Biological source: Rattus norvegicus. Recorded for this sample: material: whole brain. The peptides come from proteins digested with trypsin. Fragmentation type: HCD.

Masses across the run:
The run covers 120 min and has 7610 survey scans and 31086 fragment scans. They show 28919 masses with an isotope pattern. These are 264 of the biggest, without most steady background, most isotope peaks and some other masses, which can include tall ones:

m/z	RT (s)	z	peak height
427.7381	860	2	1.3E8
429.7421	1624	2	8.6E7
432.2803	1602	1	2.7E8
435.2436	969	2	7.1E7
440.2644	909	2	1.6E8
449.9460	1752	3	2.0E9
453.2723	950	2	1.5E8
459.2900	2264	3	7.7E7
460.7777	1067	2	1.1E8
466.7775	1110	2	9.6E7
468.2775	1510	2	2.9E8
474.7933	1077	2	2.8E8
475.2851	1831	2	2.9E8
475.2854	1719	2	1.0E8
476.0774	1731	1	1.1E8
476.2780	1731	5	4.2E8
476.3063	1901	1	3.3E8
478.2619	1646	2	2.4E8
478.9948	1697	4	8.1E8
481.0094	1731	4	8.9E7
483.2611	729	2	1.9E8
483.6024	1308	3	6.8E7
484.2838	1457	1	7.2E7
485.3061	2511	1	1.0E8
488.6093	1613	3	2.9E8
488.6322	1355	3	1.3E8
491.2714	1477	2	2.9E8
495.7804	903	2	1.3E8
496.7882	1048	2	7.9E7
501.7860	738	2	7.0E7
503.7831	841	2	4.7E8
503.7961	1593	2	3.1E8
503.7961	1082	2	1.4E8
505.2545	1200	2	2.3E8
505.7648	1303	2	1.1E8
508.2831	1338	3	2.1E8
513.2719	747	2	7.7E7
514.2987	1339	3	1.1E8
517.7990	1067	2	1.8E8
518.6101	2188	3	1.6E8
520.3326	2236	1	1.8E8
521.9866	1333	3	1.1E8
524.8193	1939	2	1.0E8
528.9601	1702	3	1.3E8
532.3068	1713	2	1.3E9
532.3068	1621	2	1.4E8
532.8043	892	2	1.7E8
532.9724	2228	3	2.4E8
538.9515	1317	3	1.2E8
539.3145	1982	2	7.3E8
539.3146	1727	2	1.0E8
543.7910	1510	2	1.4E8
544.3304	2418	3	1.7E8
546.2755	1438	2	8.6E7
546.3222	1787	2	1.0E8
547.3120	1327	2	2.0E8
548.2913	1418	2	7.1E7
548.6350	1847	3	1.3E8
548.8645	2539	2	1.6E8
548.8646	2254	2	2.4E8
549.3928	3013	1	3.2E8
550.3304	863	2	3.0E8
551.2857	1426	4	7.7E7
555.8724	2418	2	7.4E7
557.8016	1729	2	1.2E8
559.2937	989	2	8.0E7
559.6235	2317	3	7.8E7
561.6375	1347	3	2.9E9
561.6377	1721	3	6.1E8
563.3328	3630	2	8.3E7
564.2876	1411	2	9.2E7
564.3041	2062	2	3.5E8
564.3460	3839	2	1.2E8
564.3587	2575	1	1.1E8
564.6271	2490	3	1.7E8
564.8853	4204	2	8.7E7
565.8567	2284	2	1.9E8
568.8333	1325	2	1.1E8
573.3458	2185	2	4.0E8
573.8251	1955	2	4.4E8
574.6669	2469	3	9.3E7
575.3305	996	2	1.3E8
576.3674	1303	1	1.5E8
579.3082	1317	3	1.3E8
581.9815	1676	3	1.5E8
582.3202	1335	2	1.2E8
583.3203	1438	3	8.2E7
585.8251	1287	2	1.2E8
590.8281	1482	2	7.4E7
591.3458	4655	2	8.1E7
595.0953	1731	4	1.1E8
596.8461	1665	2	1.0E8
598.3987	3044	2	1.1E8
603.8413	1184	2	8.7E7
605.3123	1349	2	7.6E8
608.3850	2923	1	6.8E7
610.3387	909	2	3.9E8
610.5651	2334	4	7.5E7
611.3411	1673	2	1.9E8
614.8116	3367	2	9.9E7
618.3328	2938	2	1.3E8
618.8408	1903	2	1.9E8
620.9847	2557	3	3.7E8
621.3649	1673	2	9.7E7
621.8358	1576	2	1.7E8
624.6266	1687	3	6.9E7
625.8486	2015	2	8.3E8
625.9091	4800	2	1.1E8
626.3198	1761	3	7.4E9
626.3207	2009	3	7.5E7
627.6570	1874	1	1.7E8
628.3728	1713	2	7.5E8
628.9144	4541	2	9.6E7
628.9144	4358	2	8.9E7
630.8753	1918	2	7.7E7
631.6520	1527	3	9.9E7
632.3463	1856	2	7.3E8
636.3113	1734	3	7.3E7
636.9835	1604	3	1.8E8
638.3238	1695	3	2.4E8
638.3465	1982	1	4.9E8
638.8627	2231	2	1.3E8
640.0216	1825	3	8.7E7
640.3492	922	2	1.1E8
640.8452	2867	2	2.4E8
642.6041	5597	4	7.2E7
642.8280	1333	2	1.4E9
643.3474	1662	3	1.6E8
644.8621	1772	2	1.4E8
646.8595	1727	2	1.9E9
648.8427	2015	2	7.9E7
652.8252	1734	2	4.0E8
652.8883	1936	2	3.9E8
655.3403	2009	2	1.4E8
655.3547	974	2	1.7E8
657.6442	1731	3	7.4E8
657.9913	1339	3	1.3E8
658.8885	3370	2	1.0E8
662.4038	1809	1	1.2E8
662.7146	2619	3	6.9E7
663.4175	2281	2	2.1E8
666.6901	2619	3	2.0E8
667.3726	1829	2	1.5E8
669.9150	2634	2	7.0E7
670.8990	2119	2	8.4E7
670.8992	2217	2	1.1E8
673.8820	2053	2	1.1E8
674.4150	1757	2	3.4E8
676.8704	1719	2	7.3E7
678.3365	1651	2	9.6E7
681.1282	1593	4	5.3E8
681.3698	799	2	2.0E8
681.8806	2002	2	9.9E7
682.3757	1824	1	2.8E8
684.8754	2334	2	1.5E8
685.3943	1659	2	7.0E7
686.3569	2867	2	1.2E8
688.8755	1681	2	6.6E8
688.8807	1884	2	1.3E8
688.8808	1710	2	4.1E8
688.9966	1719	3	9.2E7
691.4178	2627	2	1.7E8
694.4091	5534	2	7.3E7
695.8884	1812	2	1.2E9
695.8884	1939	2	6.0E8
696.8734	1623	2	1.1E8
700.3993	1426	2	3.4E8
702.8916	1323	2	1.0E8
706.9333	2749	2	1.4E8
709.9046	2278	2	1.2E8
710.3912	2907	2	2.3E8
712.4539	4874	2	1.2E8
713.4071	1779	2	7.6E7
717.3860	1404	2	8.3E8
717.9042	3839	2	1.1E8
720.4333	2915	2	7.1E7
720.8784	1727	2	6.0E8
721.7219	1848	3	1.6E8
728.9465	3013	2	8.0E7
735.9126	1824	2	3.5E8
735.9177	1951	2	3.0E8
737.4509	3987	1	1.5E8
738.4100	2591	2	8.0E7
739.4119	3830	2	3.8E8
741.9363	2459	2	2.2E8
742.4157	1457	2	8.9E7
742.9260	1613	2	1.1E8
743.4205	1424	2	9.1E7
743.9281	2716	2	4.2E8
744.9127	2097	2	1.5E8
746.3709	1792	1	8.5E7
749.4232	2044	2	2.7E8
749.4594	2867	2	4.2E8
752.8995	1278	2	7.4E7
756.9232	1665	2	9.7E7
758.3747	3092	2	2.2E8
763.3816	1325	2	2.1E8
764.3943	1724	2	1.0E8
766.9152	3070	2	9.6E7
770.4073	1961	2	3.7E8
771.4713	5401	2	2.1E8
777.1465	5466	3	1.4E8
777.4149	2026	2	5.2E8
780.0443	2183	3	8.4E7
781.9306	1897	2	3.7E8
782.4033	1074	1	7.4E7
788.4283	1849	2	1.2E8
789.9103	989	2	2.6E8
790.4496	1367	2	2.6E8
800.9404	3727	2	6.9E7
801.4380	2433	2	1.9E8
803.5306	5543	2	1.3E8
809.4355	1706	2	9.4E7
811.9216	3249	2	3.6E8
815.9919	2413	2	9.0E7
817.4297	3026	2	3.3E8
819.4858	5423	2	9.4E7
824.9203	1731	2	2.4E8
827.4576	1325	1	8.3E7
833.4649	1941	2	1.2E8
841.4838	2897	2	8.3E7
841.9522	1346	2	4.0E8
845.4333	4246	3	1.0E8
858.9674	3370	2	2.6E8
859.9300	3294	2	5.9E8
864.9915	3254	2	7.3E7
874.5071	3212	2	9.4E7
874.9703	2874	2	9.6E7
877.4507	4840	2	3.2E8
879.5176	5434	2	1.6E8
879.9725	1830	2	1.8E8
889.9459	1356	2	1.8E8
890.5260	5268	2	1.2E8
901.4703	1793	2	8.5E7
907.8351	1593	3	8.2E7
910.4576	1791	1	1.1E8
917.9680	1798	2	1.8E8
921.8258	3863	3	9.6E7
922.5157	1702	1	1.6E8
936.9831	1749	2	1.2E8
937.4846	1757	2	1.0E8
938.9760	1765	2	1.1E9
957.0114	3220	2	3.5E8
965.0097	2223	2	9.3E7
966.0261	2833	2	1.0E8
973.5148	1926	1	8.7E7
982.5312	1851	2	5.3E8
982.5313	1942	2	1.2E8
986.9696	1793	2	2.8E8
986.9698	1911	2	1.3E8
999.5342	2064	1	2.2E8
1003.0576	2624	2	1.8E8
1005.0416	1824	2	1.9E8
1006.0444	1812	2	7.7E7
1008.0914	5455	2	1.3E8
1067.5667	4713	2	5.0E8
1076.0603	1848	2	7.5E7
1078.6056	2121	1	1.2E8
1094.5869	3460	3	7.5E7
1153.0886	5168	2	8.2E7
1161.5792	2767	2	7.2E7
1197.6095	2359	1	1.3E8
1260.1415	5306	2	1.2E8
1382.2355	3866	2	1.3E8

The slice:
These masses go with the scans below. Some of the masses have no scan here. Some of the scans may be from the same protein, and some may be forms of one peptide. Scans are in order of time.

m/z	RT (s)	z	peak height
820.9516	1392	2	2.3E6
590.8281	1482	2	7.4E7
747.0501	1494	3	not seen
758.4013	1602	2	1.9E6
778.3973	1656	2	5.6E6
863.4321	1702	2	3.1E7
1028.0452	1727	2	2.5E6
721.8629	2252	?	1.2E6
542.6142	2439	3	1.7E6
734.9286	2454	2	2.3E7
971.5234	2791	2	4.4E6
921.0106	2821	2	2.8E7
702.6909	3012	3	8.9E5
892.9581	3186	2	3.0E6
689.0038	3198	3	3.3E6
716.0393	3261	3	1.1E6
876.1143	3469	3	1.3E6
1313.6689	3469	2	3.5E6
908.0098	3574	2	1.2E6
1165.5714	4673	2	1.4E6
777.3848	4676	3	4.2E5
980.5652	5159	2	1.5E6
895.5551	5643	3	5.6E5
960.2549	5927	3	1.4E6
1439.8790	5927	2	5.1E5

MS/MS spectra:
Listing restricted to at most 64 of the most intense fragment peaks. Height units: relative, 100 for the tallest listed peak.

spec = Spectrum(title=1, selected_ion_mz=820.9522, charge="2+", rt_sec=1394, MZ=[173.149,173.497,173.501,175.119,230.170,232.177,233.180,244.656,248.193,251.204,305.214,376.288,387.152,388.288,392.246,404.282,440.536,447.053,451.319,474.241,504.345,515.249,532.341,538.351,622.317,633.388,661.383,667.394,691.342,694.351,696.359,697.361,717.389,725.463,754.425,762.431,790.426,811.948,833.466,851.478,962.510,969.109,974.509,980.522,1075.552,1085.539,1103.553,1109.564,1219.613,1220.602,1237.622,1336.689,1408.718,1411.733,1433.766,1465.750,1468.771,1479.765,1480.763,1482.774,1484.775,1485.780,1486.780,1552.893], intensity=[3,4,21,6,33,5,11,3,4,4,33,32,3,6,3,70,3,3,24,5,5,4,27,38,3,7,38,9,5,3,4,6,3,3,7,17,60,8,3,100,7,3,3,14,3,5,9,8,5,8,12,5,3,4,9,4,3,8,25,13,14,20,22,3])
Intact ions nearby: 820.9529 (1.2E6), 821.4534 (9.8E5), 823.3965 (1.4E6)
Peptide: [TMTpro]-VQEEPSESK[TMTpro]
Match confidence: 99%
Source protein: Ankyrin repeat and sterile alpha motif domain containing 1A (Anks1a, A0A8I6AJG9)
Identified fragments: 851.478 [y5], 404.282 [b1], 790.426 [b4], 538.351 [y2], 661.383 [b3], 305.214 [cleaved tag], 376.288 [a1], 532.341 [b2], 451.319 [y1], 762.431 [a4], 980.522 [y6], 1237.622 [y8], 1103.553 [b7], 667.394 [y3], 811.948 [prec-H2O^2], 1109.564 [y7], 1220.602 [y8-NH3], 754.425 [y4], 633.388 [a3], 962.510 [y6-H2O], 1085.539 [b7-H2O], 1219.613 [y8-H2O], 504.345 [a2], 833.466 [y5-H2O], 1075.552 [a7], 974.509 [b6], 387.152 [int QEE]

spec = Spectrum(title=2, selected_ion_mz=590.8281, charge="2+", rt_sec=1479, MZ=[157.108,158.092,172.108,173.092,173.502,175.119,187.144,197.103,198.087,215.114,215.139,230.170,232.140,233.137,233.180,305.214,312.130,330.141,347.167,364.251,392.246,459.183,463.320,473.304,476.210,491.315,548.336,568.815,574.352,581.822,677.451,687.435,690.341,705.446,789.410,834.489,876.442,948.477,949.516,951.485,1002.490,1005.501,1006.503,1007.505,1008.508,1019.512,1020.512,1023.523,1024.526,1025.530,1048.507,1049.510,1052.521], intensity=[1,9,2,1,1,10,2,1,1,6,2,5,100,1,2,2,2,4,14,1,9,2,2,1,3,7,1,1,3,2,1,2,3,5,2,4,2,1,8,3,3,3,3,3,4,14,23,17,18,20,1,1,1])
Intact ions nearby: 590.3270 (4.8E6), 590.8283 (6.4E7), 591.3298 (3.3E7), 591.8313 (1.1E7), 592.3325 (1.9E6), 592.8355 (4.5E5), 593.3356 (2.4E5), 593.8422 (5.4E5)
Peptide: [TMTpro]-SVTLEDGR
Match confidence: 99%
Source protein: Malic enzyme (Me3, A0A0G2K4C6)
Identified fragments: 232.140 [y2], 347.167 [y3], 175.119 [y1], 392.246 [b1], 158.092 [y1-NH3], 949.516 [b6], 491.315 [b2], 215.114 [y2-NH3], 705.446 [b4], 834.489 [b5], 330.141 [y3-NH3], 574.352 [b3-H2O], 690.341 [y6], 476.210 [y4], 789.410 [y7], 463.320 [a2], 305.214 [cleaved tag], 187.144 [int TL-CO], 459.183 [y4-NH3], 215.139 [int TL], 687.435 [b4-H2O], 581.822 [prec-H2O^2], 364.251 [a1], 157.108 [y1-H2O], 677.451 [a4], 473.304 [b2-H2O]

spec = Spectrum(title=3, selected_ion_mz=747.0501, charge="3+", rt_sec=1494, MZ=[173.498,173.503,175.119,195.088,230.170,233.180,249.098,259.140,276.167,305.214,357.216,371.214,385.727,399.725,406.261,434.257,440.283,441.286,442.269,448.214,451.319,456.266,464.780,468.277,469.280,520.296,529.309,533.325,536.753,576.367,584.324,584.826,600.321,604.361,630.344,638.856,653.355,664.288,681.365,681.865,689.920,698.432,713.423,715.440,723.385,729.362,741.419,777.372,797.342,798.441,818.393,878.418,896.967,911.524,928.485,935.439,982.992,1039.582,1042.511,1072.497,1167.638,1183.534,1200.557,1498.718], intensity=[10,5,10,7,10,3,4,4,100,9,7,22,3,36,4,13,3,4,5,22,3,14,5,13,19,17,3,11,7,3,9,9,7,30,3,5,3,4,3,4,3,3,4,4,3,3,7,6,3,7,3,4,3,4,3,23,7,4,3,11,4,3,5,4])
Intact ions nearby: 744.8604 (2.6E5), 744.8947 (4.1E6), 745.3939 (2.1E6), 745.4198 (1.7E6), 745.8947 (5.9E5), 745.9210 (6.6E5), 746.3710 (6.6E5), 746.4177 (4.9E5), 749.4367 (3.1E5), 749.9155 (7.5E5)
Peptide: [TMTpro]-EVAHGLQQHGTLTDGDTR
Match confidence: 99%
Source protein: BTB/POZ domain-containing protein 8 (Btbd8, D4A0X3)
Identified fragments: 276.167 [y2], 399.725 [b5^2], 604.361 [b3], 935.439 [y9], 371.214 [b4^2], 448.214 [y4], 520.296 [b7^2], 456.266 [b6^2], 434.257 [b1], 533.325 [b2], 1072.497 [y10], 175.119 [y1], 584.826 [b8^2 M+1], 305.214 [cleaved tag], 584.324 [b8^2], 798.441 [b5], 195.088 [int HG], 741.419 [b4], 536.753 [y10^2], 777.372 [y7], 1200.557 [y11], 681.865 [b10^2 M+1], 1498.718 [y14], 878.418 [y8], 911.524 [b6], 664.288 [y6], 1039.582 [b7], 406.261 [a1], 259.140 [y2-NH3], 1167.638 [b8], 713.423 [a4], 1183.534 [y11-NH3], 576.367 [a3], 681.365 [b10^2], 818.393 [y15^2]

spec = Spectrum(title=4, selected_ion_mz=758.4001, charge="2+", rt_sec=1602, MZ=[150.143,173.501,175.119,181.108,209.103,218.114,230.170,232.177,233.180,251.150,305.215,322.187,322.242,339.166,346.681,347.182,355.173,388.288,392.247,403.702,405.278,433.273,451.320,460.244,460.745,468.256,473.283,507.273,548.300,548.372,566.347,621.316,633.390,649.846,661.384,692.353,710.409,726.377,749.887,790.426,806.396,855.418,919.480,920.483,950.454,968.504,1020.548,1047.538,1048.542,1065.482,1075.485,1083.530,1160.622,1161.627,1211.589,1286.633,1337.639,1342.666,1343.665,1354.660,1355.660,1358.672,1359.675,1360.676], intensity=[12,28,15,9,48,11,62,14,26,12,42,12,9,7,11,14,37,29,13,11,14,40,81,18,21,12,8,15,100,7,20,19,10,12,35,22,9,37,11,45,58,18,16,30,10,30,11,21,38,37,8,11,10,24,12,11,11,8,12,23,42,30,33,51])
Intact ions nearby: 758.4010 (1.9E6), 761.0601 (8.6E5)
Peptide: [TMTpro]-QDLEC[Carbamidomethyl]DK[TMTpro]
Match confidence: 99%
Source protein: Cingulin-like 1 (Cgnl1, A0ABK0LKA5)
Identified fragments: 548.300 [b2], 451.320 [y1], 790.426 [b4], 305.215 [cleaved tag], 433.273 [b1], 1065.482 [b6], 726.377 [y3], 661.384 [b3], 968.504 [y5], 566.347 [y2], 855.418 [y4], 405.278 [a1], 1083.530 [y6], 749.887 [prec-NH3^2], 633.390 [a3], 950.454 [b5]

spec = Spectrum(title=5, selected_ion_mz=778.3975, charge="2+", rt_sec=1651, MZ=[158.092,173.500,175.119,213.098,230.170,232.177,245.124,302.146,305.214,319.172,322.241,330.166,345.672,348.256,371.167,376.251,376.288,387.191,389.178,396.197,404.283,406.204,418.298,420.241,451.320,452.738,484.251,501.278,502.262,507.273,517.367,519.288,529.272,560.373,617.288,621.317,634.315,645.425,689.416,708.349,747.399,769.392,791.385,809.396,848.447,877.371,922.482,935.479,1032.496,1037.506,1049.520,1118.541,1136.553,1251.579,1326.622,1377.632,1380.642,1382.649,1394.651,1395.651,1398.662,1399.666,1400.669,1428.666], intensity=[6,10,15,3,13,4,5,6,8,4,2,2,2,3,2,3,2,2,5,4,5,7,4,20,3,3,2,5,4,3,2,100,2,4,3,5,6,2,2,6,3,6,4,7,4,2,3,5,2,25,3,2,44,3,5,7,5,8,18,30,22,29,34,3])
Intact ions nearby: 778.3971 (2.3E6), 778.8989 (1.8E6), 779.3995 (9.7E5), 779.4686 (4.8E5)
Peptide: [TMTpro]-DSNSTLDLSGSR
Match confidence: 99%
Source protein: Zinc finger, MYND-type containing 8 (Zmynd8, A0A8I5XZV4)
Identified fragments: 519.288 [y5], 1136.553 [y11], 1037.506 [b7], 420.241 [b1], 175.119 [y1], 305.214 [cleaved tag], 809.396 [b5], 406.204 [y4], 769.392 [prec-H2O^2], 302.146 [y3-NH3], 158.092 [y1-NH3], 634.315 [y6], 708.349 [b4], 621.317 [b3], 245.124 [y2-NH3], 389.178 [y4-NH3], 935.479 [y9], 501.278 [y5-H2O], 319.172 [y3], 848.447 [y8], 502.262 [y5-NH3], 791.385 [b5-H2O], 747.399 [y7], 617.288 [y6-NH3], 1049.520 [y10], 922.482 [b6], 507.273 [b2], 1118.541 [y11-H2O], 1032.496 [y10-NH3], 330.166 [int TLD]

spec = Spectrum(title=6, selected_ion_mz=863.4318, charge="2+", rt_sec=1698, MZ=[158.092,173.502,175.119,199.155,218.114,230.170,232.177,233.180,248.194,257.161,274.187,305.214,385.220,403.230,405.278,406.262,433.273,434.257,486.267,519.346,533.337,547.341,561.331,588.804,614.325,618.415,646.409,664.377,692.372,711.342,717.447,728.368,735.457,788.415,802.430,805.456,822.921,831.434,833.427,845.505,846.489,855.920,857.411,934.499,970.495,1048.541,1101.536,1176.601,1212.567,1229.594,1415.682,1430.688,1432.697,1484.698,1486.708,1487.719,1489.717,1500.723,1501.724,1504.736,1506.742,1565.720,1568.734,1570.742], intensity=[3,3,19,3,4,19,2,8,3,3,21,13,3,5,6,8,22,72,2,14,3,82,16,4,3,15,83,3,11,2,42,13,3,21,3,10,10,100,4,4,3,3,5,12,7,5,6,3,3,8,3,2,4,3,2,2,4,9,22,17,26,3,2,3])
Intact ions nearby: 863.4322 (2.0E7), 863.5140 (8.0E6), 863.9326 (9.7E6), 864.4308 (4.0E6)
Peptide: [TMTpro]-QQMLENQM[Oxidation]EVR
Match confidence: 99%
Source protein: Spectrin beta chain (Sptbn1, A6JQC5)
Identified fragments: 831.434 [prec-CH4SO^2], 433.273 [b1], 274.187 [y2], 175.119 [y1], 561.331 [b2], 728.368 [y6-CH4SO], 305.214 [cleaved tag], 934.499 [b5], 692.372 [b3], 805.456 [b4], 1229.594 [y10-CH4SO], 970.495 [y8-CH4SO], 1101.536 [y9-CH4SO], 405.278 [a1], 1048.541 [b6], 857.411 [y7-CH4SO], 403.230 [y3], 1176.601 [b7], 533.337 [a2], 257.161 [y2-NH3], 158.092 [y1-NH3], 385.220 [y3-H2O], 664.377 [a3], 614.325 [y5-CH4SO], 486.267 [y4-CH4SO]

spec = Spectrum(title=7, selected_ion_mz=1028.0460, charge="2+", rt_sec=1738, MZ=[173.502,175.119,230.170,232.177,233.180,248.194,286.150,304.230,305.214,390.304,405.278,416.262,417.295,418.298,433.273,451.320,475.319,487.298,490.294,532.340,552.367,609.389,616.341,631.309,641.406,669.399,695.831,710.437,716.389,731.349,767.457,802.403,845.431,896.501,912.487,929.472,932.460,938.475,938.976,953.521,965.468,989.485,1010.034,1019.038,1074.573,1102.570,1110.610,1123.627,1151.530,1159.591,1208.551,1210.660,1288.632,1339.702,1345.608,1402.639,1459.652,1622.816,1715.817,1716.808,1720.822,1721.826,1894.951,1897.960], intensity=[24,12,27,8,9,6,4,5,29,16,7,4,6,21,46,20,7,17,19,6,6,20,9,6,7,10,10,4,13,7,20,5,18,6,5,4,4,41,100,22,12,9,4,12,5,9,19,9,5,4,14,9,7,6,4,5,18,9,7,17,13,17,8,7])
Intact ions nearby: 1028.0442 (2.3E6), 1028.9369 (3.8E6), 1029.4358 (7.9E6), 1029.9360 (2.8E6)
Peptide: [TMTpro]-QGPEESGLGEGTGTK[TMTpro]
Match confidence: 99%
Source protein: Unconventional myosin-XVIIIa (Myo18a, D3ZFD0)
Identified fragments: 433.273 [b1], 305.214 [cleaved tag], 953.521 [y7], 451.320 [y1], 609.389 [y3], 767.457 [y5], 490.294 [b2], 845.431 [b5], 716.389 [b4], 1019.038 [prec-H2O^2], 1210.660 [y10], 1123.627 [y9], 1102.570 [b8], 989.485 [b7], 1622.816 [y14], 405.278 [a1], 1288.632 [b10], 1339.702 [y11], 896.501 [y6], 552.367 [y2], 1074.573 [a8], 932.460 [b6], 710.437 [y4], 1159.591 [b9]

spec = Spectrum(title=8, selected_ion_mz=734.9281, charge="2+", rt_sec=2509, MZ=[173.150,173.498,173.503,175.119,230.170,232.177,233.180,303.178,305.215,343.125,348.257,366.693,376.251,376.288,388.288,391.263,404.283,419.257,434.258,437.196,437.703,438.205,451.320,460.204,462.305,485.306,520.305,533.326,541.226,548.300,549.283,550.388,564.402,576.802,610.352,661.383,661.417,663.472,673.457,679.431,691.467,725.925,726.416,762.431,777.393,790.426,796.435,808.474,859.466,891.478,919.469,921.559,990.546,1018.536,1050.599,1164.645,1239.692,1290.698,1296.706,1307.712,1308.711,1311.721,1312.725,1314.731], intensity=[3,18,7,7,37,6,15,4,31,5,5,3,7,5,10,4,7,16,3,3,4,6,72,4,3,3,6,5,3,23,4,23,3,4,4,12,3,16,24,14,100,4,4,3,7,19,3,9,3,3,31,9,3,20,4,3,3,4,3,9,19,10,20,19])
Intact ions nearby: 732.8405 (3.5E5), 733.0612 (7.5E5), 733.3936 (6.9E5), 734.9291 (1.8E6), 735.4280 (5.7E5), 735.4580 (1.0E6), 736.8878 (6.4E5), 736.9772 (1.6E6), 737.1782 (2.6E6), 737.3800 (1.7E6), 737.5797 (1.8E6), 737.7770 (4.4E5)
Peptide: [TMTpro]-NELEEVK[TMTpro]
Match confidence: 98%
Source protein: A-kinase anchor inhibitor 1 (Akain1, A0A0G2JY13)
Identified fragments: 451.320 [y1], 305.215 [cleaved tag], 919.469 [b5], 548.300 [b2], 550.388 [y2], 1018.536 [b6], 790.426 [b4], 419.257 [b1], 679.431 [y3], 661.383 [b3], 808.474 [y4], 921.559 [y5], 520.305 [a2], 1050.599 [y6], 725.925 [prec-H2O^2], 726.416 [prec-NH3^2], 391.263 [a1], 990.546 [a6], 891.478 [a5], 762.431 [a4], 661.417 [y3-H2O]

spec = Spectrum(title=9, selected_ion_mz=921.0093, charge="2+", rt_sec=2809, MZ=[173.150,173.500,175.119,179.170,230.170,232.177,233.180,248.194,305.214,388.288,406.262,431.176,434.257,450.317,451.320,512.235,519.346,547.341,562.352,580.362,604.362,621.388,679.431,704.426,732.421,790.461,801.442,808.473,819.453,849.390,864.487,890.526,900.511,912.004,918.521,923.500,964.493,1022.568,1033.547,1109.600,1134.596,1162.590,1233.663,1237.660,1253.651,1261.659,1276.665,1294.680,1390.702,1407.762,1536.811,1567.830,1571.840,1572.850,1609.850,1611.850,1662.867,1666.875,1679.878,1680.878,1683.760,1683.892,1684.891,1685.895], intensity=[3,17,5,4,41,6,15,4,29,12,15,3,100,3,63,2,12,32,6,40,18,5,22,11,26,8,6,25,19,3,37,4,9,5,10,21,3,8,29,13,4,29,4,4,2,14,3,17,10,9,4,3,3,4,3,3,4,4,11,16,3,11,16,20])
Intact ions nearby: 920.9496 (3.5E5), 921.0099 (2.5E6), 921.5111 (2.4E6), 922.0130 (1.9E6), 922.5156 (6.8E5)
Peptide: [TMTpro]-EIGQSVDEVEK[TMTpro]
Match confidence: 99%
Source protein: Spectrin beta chain (Sptbn1, A6JQC5)
Identified fragments: 434.257 [b1], 451.320 [y1], 580.362 [y2], 547.341 [b2], 1162.590 [b8], 305.214 [cleaved tag], 1033.547 [b7], 732.421 [b4], 808.473 [y4], 679.431 [y3], 923.500 [y5], 819.453 [b5], 604.362 [b3], 1294.680 [y9], 406.262 [a1], 1261.659 [b9], 1109.600 [y7], 519.346 [a2], 704.426 [a4], 1390.702 [b10], 918.521 [b6], 1407.762 [y10], 900.511 [b6-H2O], 1022.568 [y6], 790.461 [y4-H2O], 562.352 [y2-H2O], 801.442 [b5-H2O], 912.004 [prec-H2O^2], 890.526 [a6], 1134.596 [a8], 1233.663 [a9], 1237.660 [y8], 431.176 [int SVDE], 1276.665 [y9-H2O]

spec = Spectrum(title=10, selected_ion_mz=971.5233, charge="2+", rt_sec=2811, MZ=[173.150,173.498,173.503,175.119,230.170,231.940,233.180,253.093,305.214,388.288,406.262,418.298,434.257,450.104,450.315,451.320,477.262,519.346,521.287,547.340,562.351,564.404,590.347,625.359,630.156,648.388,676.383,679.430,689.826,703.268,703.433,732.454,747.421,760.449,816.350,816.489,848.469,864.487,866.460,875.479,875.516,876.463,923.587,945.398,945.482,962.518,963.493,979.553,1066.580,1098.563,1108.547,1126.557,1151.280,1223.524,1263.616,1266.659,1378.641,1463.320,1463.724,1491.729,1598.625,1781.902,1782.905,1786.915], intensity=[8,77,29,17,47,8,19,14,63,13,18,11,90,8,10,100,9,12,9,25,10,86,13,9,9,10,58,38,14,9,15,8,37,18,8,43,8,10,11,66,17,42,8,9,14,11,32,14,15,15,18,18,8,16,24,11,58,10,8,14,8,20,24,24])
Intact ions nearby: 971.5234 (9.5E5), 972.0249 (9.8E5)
Peptide: [TMTpro]-ELEAESYHDIK[TMTpro]
Match confidence: 99%
Source protein: Spectrin beta chain (Sptbn1, A6JQC5)
Identified fragments: 451.320 [y1], 434.257 [b1], 564.404 [y2], 305.214 [cleaved tag], 676.383 [b3], 1378.641 [b9], 816.489 [y4], 876.463 [b5], 679.430 [y3], 747.421 [b4], 963.493 [b6], 547.340 [b2], 1263.616 [b8], 1108.547 [b7-H2O], 1126.557 [b7], 406.262 [a1], 1066.580 [y6], 1098.563 [a7], 1491.729 [b10], 945.482 [b6-H2O], 253.093 [int HD], 979.553 [y5], 689.826 [b9^2], 519.346 [a2], 962.518 [prec-H2O^2], 1266.659 [y8], 648.388 [a3], 848.469 [a5], 1463.724 [a10]

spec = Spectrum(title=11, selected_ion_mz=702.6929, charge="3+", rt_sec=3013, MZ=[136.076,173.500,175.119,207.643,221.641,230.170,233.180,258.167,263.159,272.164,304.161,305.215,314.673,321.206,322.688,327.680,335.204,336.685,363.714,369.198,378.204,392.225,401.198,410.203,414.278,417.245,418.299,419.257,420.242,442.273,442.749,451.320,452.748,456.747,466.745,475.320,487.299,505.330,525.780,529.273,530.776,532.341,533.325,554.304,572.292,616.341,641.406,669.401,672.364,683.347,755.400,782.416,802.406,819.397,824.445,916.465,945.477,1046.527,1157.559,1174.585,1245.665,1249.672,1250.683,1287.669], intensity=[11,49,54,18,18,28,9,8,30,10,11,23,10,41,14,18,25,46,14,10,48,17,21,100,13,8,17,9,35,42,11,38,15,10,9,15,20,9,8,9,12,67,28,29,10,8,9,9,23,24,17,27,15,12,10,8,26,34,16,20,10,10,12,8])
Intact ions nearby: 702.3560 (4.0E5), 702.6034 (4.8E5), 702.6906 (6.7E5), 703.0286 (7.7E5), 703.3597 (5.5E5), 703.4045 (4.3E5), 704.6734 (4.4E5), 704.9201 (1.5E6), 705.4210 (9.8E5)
Peptide: [TMTpro]-HTEM[Oxidation]IQTYVEHIER
Match confidence: 99%
Source protein: C-Jun-amino-terminal kinase-interacting protein 3 (Mapk8ip3, E9PSK7)
Identified fragments: 410.203 [b4^2], 175.119 [y1], 336.685 [b3^2], 442.273 [b1], 1046.527 [y8], 263.159 [b2-H2O^2], 554.304 [y4], 782.416 [y6], 945.477 [y7], 683.347 [y5], 305.215 [cleaved tag], 672.364 [b3], 401.198 [b4-H2O^2], 1174.585 [y9], 327.680 [b3-H2O^2], 221.641 [b1^2], 755.400 [b4-CH4SO], 1157.559 [y9-NH3], 414.278 [a1], 819.397 [b4], 530.776 [b6^2], 304.161 [y2], 136.076 [Y immonium], 572.292 [b7-H2O^2], 272.164 [b2^2], 466.745 [b5^2], 417.245 [y3], 1287.669 [y10]

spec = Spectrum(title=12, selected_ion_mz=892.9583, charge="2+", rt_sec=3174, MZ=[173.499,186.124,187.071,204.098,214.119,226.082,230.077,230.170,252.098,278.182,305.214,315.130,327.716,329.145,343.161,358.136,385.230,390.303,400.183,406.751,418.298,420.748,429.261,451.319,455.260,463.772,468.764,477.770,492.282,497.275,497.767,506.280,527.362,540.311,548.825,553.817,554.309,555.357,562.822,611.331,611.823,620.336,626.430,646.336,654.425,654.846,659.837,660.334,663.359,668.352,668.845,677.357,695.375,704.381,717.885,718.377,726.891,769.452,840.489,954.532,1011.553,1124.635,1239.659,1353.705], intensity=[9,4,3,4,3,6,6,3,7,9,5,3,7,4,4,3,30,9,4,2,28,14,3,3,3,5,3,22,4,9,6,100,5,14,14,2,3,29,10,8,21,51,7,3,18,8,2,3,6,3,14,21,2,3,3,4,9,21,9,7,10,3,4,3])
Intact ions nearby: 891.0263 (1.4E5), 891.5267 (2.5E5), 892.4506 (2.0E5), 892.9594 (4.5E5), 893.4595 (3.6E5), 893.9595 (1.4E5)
Peptide: [TMTpro]-IHVDANGIDNVENA
Match confidence: 99%
Source protein: Glycerophosphocholine phosphodiesterase GPCPD1 (Gpcpd1, Q80VJ4)
Identified fragments: 506.280 [b7^2], 620.336 [b9^2], 555.357 [b2], 418.298 [b1], 677.357 [b10^2], 611.823 [b9-NH3^2], 769.452 [b4], 654.425 [b3], 668.845 [b10-NH3^2], 562.822 [b8^2], 1011.553 [b7], 390.303 [a1], 840.489 [b5], 726.891 [b11^2], 497.275 [b7-H2O^2], 611.331 [b9-H2O^2], 954.532 [b6], 626.430 [a3], 230.077 [int DN], 497.767 [b7-NH3^2], 305.214 [cleaved tag], 527.362 [a2], 329.145 [int DNV], 400.183 [int VDAN], 343.161 [int IDN], 718.377 [b11-NH3^2], 186.124 [int NV-CO], 204.098 [y2], 1239.659 [b9], 554.309 [b8-NH3^2], 1124.635 [b8], 214.119 [int NV], 315.130 [y3-H2O], 358.136 [int DANG], 717.885 [b11-H2O^2], 187.071 [y2-NH3], 1353.705 [b10], 668.352 [b10-H2O^2], 553.817 [b8-H2O^2]

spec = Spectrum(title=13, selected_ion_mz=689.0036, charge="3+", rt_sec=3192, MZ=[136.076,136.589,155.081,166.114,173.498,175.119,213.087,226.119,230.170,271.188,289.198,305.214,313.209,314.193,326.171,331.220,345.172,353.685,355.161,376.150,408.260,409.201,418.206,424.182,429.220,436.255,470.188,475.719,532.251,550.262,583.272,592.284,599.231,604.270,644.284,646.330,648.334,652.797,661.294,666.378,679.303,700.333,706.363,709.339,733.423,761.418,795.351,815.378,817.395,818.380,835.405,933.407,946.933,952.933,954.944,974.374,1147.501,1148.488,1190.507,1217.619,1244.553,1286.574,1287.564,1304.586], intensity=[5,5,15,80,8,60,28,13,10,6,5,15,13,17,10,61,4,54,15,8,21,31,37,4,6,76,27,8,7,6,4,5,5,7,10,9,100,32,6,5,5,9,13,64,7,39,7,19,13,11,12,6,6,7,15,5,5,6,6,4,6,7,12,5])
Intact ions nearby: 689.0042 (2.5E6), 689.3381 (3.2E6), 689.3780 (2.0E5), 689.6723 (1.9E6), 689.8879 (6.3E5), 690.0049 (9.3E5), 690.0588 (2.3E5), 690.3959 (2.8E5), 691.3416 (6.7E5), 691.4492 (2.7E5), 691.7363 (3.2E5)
Peptide: [TMTpro]-MPDLPGAEDEPYDRR
Match confidence: 99%
Source protein: Kynurenine--oxoglutarate transaminase 1 (Kyat1, Q08415)
Identified fragments: 648.334 [b3], 166.114 [y2^2], 436.255 [b1], 709.339 [y12^2], 331.220 [y2], 175.119 [y1], 353.685 [y5^2], 761.418 [b4], 418.206 [y6^2], 652.797 [y11^2], 409.201 [y6-H2O^2], 213.087 [int PD], 470.188 [int PGAED], 408.260 [a1], 815.378 [y14^2], 314.193 [y2-NH3], 305.214 [cleaved tag], 355.161 [int PGAE], 155.081 [int PG], 226.119 [int PGA], 313.209 [y2-H2O], 817.395 [y6-H2O], 706.363 [y5], 835.405 [y6], 1287.564 [y11-NH3], 818.380 [y6-NH3], 326.171 [int PDL], 644.284 [y11-NH3^2], 700.333 [y12-H2O^2], 475.719 [y7^2], 376.150 [int PYD], 1286.574 [y11-H2O], 733.423 [a4], 532.251 [int PYDR], 604.270 [y10^2], 429.220 [y3-NH3], 1190.507 [y10-NH3], 933.407 [y7-NH3], 592.284 [y4-NH3], 1304.586 [y11], 136.076 [Y immonium], 599.231 [int PGAEDE], 345.172 [y5-NH3^2]

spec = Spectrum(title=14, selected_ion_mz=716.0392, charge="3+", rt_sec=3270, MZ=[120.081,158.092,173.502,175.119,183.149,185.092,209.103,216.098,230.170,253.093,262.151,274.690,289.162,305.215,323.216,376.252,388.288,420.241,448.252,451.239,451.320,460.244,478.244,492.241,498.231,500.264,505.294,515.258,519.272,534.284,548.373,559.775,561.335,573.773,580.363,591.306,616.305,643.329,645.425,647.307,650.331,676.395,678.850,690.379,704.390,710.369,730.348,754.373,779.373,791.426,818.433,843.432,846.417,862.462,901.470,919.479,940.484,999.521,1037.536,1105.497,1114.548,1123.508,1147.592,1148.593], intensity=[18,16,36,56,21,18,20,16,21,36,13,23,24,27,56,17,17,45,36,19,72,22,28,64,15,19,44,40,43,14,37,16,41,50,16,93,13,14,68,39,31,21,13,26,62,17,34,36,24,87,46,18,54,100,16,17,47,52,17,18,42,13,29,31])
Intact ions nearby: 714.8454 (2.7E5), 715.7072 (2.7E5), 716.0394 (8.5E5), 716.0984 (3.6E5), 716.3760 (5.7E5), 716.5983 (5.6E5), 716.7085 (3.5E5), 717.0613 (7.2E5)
Peptide: [TMTpro]-DNGLNTLDHATEISVSR
Match confidence: 99%
Source protein: Dystrobrevin beta (Dtnb, P84060)
Identified fragments: 862.462 [y8], 591.306 [b3], 791.426 [y7], 704.390 [b4], 175.119 [y1], 999.521 [y9], 818.433 [b5], 420.241 [b1], 519.272 [y14^3], 1114.548 [y10], 561.335 [y5], 448.252 [y4], 1148.593 [b8 M+1], 1147.592 [b8], 305.215 [cleaved tag], 690.379 [y6], 676.395 [a4], 500.264 [y9^2], 710.369 [prec-NH3^3], 919.479 [b6], 901.470 [b6-H2O], 158.092 [y1-NH3], 534.284 [b2], 262.151 [y2]
Apparently also in the isolation window: [TMTpro]-DTEEQDTVLPAPPK[TMTpro]/3 at m/z 716.73, with 451.320 [y1], 548.373 [y2], 645.425 [y3], 650.331 [b3], 779.373 [b4], 1123.508 [b7]

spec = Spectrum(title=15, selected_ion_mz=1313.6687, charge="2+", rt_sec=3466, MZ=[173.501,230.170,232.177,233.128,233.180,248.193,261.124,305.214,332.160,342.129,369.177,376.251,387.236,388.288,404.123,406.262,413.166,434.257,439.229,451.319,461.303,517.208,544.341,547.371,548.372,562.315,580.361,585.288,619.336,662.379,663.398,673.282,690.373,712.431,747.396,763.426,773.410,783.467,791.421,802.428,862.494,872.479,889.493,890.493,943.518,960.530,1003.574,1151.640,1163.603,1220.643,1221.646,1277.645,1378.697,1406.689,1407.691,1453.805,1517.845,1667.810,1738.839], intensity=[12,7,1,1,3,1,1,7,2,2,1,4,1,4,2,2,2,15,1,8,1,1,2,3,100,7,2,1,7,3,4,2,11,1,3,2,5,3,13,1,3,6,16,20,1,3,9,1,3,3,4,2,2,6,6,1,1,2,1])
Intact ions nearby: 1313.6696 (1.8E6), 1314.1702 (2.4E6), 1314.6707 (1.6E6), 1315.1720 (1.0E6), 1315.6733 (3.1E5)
Peptide: [TMTpro]-EQGATVLC[Carbamidomethyl]GGEPYAPEDPK[TMTpro]
Match confidence: 99%
Source protein: 4-trimethylaminobutyraldehyde dehydrogenase (Aldh9a1, A0A0G2JSI1)
Identified fragments: 548.372 [y2], 890.493 [b6], 889.493 [y5], 434.257 [b1], 791.421 [b5], 690.373 [b4], 1003.574 [b7], 451.319 [y1], 562.315 [b2], 305.214 [cleaved tag], 619.336 [b3], 1407.691 [b11 M+1], 872.479 [b6-H2O], 1406.689 [b11], 773.410 [b5-H2O], 663.398 [y3], 1163.603 [b8], 862.494 [a6], 662.379 [a4], 960.530 [y6], 673.282 [int PYAPED], 1277.645 [b10], 1378.697 [a11], 342.129 [int PED], 332.160 [int PYA], 404.123 [int C[Carbamidomethyl]GGE], 763.426 [a5], 406.262 [a1], 413.166 [int APED], 233.128 [int PY-CO], 261.124 [int PY]

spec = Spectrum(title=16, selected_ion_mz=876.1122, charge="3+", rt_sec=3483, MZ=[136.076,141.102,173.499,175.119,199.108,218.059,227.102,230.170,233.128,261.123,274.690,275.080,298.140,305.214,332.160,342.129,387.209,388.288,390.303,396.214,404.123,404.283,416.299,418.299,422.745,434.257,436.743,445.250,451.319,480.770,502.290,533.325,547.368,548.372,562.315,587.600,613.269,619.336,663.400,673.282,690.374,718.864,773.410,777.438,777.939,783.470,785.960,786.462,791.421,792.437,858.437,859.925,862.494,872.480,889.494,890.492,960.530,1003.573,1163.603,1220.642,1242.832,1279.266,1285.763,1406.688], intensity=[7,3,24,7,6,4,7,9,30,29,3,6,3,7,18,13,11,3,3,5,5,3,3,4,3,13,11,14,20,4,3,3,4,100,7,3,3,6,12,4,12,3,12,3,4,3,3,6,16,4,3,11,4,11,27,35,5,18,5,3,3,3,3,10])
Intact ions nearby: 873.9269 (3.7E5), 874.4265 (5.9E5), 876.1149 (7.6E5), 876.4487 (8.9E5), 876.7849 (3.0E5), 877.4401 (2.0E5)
Same neutral mass as scan 15, in a different charge state and at about the same time. Recurring here: scan 15's b7, b8, b11, y1, y2, y3, y5 and y6.
Peptide: [TMTpro]-EQGATVLC[Carbamidomethyl]GGEPYAPEDPK[TMTpro]
Match confidence: 99%
Source protein: 4-trimethylaminobutyraldehyde dehydrogenase (Aldh9a1, A0A0G2JSI1)
Identified fragments: 548.372 [y2], 890.492 [b6], 233.128 [int PY-CO], 261.123 [int PY], 889.494 [y5], 451.319 [y1], 1003.573 [b7], 332.160 [int PYA], 791.421 [b5], 445.250 [y5^2], 342.129 [int PED], 434.257 [b1], 663.400 [y3], 690.374 [b4], 773.410 [b5-H2O], 872.480 [b6-H2O], 859.925 [y13-H2O^2], 1406.688 [b11], 305.214 [cleaved tag], 227.102 [int EP], 562.315 [b2], 136.076 [Y immonium], 275.080 [int C[Carbamidomethyl]GG], 619.336 [b3], 199.108 [int EP-CO], 404.123 [int C[Carbamidomethyl]GGE], 1163.603 [b8], 960.530 [y6], 480.770 [y6^2], 862.494 [a6], 792.437 [y4], 673.282 [int PYAPED], 218.059 [int C[Carbamidomethyl]G], 274.690 [y2^2], 298.140 [int APE]

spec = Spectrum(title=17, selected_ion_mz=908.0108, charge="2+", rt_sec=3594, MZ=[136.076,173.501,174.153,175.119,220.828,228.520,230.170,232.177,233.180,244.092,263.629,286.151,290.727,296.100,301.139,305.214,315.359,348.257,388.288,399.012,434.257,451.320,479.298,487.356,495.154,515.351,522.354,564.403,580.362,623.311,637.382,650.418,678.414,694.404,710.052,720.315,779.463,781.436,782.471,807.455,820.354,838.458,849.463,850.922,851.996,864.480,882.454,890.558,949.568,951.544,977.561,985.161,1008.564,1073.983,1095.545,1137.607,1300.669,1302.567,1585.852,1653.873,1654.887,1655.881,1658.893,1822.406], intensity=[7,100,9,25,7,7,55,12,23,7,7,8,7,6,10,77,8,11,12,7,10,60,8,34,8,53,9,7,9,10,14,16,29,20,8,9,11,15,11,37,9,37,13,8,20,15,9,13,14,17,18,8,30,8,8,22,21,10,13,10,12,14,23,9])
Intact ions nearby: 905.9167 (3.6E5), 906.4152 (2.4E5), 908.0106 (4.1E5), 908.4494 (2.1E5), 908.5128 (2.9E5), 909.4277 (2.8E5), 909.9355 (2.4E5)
Peptide: [TMTpro]-PLYEGLGSGGEK[TMTpro]
Match confidence: 99%
Source protein: Actin related protein 10 (Actr10, A0A8I6A8R4)
Identified fragments: 305.214 [cleaved tag], 451.320 [y1], 515.351 [b2], 838.458 [y6], 807.455 [b4], 487.356 [a2], 1008.564 [y8], 678.414 [b3], 1137.607 [y9], 1300.669 [y10], 694.404 [y4], 977.561 [b6], 951.544 [y7], 650.418 [a3], 781.436 [y5], 864.480 [b5], 637.382 [y3], 949.568 [a6], 779.463 [a4], 580.362 [y2], 136.076 [Y immonium], 244.092 [int GGE]

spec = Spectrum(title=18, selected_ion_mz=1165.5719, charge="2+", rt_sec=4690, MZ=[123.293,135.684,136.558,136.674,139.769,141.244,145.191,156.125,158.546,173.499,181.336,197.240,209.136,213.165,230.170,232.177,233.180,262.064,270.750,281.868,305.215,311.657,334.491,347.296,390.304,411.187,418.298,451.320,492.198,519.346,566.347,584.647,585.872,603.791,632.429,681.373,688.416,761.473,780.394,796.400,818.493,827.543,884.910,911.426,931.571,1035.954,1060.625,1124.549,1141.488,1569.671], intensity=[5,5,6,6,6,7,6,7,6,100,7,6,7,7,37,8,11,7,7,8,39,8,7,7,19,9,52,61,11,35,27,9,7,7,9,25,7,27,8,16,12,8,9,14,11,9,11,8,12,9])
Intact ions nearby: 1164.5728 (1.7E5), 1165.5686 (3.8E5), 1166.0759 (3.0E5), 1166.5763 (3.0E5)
Peptide: [TMTpro]-LTLEGLEEDDDDDDK[TMTpro]
Match confidence: 99%
Source protein: Glycerophosphocholine phosphodiesterase GPCPD1 (Gpcpd1, Q80VJ4)
Identified fragments: 451.320 [y1], 418.298 [b1], 305.215 [cleaved tag], 519.346 [b2], 761.473 [b4], 566.347 [y2], 681.373 [y3], 390.304 [a1], 796.400 [y4], 911.426 [y5], 818.493 [b5], 1141.488 [y7], 1060.625 [b7], 931.571 [b6], 1569.671 [y11], 632.429 [b3]

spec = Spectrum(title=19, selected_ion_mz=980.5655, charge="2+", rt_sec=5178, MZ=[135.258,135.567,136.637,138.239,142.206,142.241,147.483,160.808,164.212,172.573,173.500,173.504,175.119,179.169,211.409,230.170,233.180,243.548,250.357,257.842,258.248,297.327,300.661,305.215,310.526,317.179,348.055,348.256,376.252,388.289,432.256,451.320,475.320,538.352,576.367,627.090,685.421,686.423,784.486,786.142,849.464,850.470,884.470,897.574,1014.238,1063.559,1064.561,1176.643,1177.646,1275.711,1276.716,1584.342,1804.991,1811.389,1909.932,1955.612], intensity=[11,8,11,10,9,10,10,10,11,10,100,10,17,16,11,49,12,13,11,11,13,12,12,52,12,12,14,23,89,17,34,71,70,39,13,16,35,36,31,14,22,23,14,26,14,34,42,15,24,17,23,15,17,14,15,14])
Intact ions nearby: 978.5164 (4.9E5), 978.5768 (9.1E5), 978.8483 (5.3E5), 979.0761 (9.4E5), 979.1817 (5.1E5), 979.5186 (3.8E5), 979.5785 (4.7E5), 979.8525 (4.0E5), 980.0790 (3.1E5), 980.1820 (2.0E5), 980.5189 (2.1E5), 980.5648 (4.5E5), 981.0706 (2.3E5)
Peptide: [TMTpro]-AVTGTDVDIVFSK[TMTpro]
Match confidence: 99%
Source protein: Tubulin polymerization-promoting protein family member 3 (Tppp3, Q5PPN5)
Identified fragments: 376.252 [b1], 451.320 [y1], 475.320 [b2], 305.215 [cleaved tag], 1064.561 [b8 M+1], 538.352 [y2], 685.421 [y3], 1063.559 [b8], 784.486 [y4], 897.574 [y5], 348.256 [a1], 1276.716 [b10 M+1], 850.470 [b6 M+1], 849.464 [b6], 1275.711 [b10], 1176.643 [b9], 576.367 [b3]

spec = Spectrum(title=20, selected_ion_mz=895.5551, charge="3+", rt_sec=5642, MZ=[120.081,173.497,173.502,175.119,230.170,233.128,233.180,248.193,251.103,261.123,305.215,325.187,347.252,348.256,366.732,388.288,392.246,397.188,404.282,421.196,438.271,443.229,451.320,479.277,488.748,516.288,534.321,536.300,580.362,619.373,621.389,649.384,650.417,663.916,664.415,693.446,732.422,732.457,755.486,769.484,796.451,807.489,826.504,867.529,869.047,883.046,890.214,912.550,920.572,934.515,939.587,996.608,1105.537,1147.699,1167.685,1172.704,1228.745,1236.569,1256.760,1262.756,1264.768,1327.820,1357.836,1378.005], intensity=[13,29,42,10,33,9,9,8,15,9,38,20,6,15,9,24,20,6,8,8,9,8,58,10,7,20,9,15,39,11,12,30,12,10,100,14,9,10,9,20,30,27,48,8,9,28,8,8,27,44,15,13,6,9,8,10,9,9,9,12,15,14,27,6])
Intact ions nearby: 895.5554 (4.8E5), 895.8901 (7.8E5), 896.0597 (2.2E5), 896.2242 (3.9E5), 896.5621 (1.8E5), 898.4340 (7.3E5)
Peptide: [TMTpro]-SSGIFVK[TMTpro]PINIINLEK[TMTpro]
Match confidence: 99%
Source protein: Exostosin-like 2 (Extl2, F7F8T0)
Identified fragments: 664.415 [b7^2], 451.320 [y1], 826.504 [b10^2], 580.362 [y2], 305.215 [cleaved tag], 649.384 [b4], 796.451 [b5], 883.046 [b11^2], 1357.836 [y9], 920.572 [y5], 807.489 [y4], 769.484 [b9^2], 392.246 [b1], 325.187 [int PIN], 536.300 [b3], 939.587 [b12^2], 693.446 [y3], 1327.820 [b7], 120.081 [F immonium], 996.608 [b13^2], 621.389 [a4], 479.277 [b2], 438.271 [int PINI], 1147.699 [y7]

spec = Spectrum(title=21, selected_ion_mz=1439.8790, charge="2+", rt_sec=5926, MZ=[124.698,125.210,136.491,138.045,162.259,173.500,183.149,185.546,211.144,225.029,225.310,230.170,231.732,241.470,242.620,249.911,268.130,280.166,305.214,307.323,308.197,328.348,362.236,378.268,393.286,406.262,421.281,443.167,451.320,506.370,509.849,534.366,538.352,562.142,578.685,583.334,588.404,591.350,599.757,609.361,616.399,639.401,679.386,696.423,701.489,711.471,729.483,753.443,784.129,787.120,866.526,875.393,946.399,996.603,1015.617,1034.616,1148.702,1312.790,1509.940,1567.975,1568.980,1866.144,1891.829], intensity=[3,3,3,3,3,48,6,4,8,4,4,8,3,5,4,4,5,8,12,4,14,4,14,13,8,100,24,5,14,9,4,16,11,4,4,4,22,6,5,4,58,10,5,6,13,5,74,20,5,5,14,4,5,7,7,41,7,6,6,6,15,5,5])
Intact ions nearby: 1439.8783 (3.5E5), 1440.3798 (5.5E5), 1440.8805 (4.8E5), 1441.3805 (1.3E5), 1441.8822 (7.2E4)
Peptide: [TMTpro]-TPILPSTPVTPPLLLPAIGGTSK[TMTpro]
Match confidence: 99%
Source protein: Gamma-aminobutyric acid receptor subunit alpha-6 (Gabra6, P30191)
Identified fragments: 406.262 [b1], 729.483 [b4], 616.399 [b3], 1034.616 [y8], 421.281 [int PILP], 588.404 [a3], 753.443 [y5], 534.366 [int PPLLL], 866.526 [y6], 308.197 [int PPL], 451.320 [y1], 701.489 [a4], 378.268 [a1], 305.214 [cleaved tag], 538.352 [y2], 639.401 [y3], 211.144 [int PI], 996.603 [b7-H2O], 183.149 [int PI-CO], 696.423 [y4], 1567.975 [y13], 711.471 [b4-H2O], 609.361 [int PILPST]

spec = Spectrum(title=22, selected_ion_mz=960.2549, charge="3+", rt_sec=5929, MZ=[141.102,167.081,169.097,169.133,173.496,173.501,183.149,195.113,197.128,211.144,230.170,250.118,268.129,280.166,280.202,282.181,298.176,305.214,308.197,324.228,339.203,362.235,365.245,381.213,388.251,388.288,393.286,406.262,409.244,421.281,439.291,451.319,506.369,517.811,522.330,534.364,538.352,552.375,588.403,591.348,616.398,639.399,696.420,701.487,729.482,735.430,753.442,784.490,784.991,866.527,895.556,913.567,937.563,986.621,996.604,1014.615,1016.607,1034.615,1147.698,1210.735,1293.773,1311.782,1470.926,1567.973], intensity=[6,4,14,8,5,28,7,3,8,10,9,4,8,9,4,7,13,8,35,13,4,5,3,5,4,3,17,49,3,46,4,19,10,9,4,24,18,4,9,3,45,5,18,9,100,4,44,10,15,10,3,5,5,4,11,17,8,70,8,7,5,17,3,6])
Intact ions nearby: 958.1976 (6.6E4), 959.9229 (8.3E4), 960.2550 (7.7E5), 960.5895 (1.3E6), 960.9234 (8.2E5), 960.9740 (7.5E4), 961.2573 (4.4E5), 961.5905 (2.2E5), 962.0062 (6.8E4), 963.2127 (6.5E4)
Same neutral mass as scan 21, in a different charge state and at about the same time. Recurring here: scan 21's y1, y2, y3, y4, y5, y6, y8 and y13.
Peptide: [TMTpro]-TPILPSTPVTPPLLLPAIGGTSK[TMTpro]
Match confidence: 99%
Source protein: Gamma-aminobutyric acid receptor subunit alpha-6 (Gabra6, P30191)
Identified fragments: 729.482 [b4], 1034.615 [y8], 406.262 [b1], 421.281 [int PILP], 616.398 [b3], 753.442 [y5], 308.197 [int PPL], 534.364 [int PPLLL], 451.319 [y1], 538.352 [y2], 696.420 [y4], 1014.615 [b7], 1311.782 [b10], 784.991 [y13^2 M+1], 169.097 [int PA], 324.228 [int PIL], 298.176 [int LPS], 996.604 [b7-H2O], 784.490 [y13^2], 866.527 [y6], 211.144 [int PI], 588.403 [a3], 280.166 [int LPS-H2O], 701.487 [a4], 517.811 [y8^2], 1147.698 [y9], 169.133 [int PV-CO], 197.128 [int PV], 305.214 [cleaved tag], 1016.607 [y8-H2O], 183.149 [int PI-CO], 282.181 [int LPA], 1210.735 [b9], 141.102 [int PA-CO], 1567.973 [y13], 1293.773 [b10-H2O], 639.399 [y3], 937.563 [y7], 913.567 [b6], 339.203 [int PAIG], 735.430 [y5-H2O], 986.621 [a7], 409.244 [int TPPL], 895.556 [b6-H2O], 195.113 [int PP], 1470.926 [y12]

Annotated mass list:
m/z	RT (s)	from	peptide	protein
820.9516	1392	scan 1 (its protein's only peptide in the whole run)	[TMTpro]-VQEEPSESK[TMTpro]	Anks1a (rests on one peptide)
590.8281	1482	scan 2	[TMTpro]-SVTLEDGR	Me3
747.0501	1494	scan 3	[TMTpro]-EVAHGLQQHGTLTDGDTR	Btbd8
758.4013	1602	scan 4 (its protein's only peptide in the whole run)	[TMTpro]-QDLEC[Carbamidomethyl]DK[TMTpro]	Cgnl1 (rests on one peptide)
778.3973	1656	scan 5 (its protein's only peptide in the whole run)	[TMTpro]-DSNSTLDLSGSR	Zmynd8 (rests on one peptide)
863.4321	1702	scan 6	[TMTpro]-QQMLENQM[Oxidation]EVR	Sptbn1
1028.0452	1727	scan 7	[TMTpro]-QGPEESGLGEGTGTK[TMTpro]	Myo18a
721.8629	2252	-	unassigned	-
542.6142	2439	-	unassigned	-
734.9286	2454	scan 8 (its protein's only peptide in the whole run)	[TMTpro]-NELEEVK[TMTpro]	Akain1 (rests on one peptide)
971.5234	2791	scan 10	[TMTpro]-ELEAESYHDIK[TMTpro]	Sptbn1
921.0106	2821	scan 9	[TMTpro]-EIGQSVDEVEK[TMTpro]	Sptbn1
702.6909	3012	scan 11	[TMTpro]-HTEM[Oxidation]IQTYVEHIER	Mapk8ip3
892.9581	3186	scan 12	[TMTpro]-IHVDANGIDNVENA	Gpcpd1
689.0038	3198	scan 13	[TMTpro]-MPDLPGAEDEPYDRR	Kyat1
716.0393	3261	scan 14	[TMTpro]-DNGLNTLDHATEISVSR	Dtnb
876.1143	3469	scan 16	[TMTpro]-EQGATVLC[Carbamidomethyl]GGEPYAPEDPK[TMTpro]	Aldh9a1
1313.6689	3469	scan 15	[TMTpro]-EQGATVLC[Carbamidomethyl]GGEPYAPEDPK[TMTpro]	Aldh9a1
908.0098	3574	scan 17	[TMTpro]-PLYEGLGSGGEK[TMTpro]	Actr10
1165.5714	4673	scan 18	[TMTpro]-LTLEGLEEDDDDDDK[TMTpro]	Gpcpd1
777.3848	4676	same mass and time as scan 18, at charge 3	[TMTpro]-LTLEGLEEDDDDDDK[TMTpro]	Gpcpd1
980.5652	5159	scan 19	[TMTpro]-AVTGTDVDIVFSK[TMTpro]	Tppp3
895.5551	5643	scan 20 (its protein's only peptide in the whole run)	[TMTpro]-SSGIFVK[TMTpro]PINIINLEK[TMTpro]	Extl2 (rests on one peptide)
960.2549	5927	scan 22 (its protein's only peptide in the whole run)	[TMTpro]-TPILPSTPVTPPLLLPAIGGTSK[TMTpro]	Gabra6 (rests on one peptide)
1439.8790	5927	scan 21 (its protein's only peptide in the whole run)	[TMTpro]-TPILPSTPVTPPLLLPAIGGTSK[TMTpro]	Gabra6 (rests on one peptide)

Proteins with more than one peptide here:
- Scans 6, 9 and 10: 3 peptides of Spectrin beta chain (Sptbn1, A6JQC5). These scans cover residues 487-497, 1422-1432 and 2044-2054 of its 2363 residues.
- Scans 12 and 18: 2 peptides of Glycerophosphocholine phosphodiesterase GPCPD1 (Gpcpd1, Q80VJ4). These scans cover residues 159-173 and 659-672 of its 672 residues.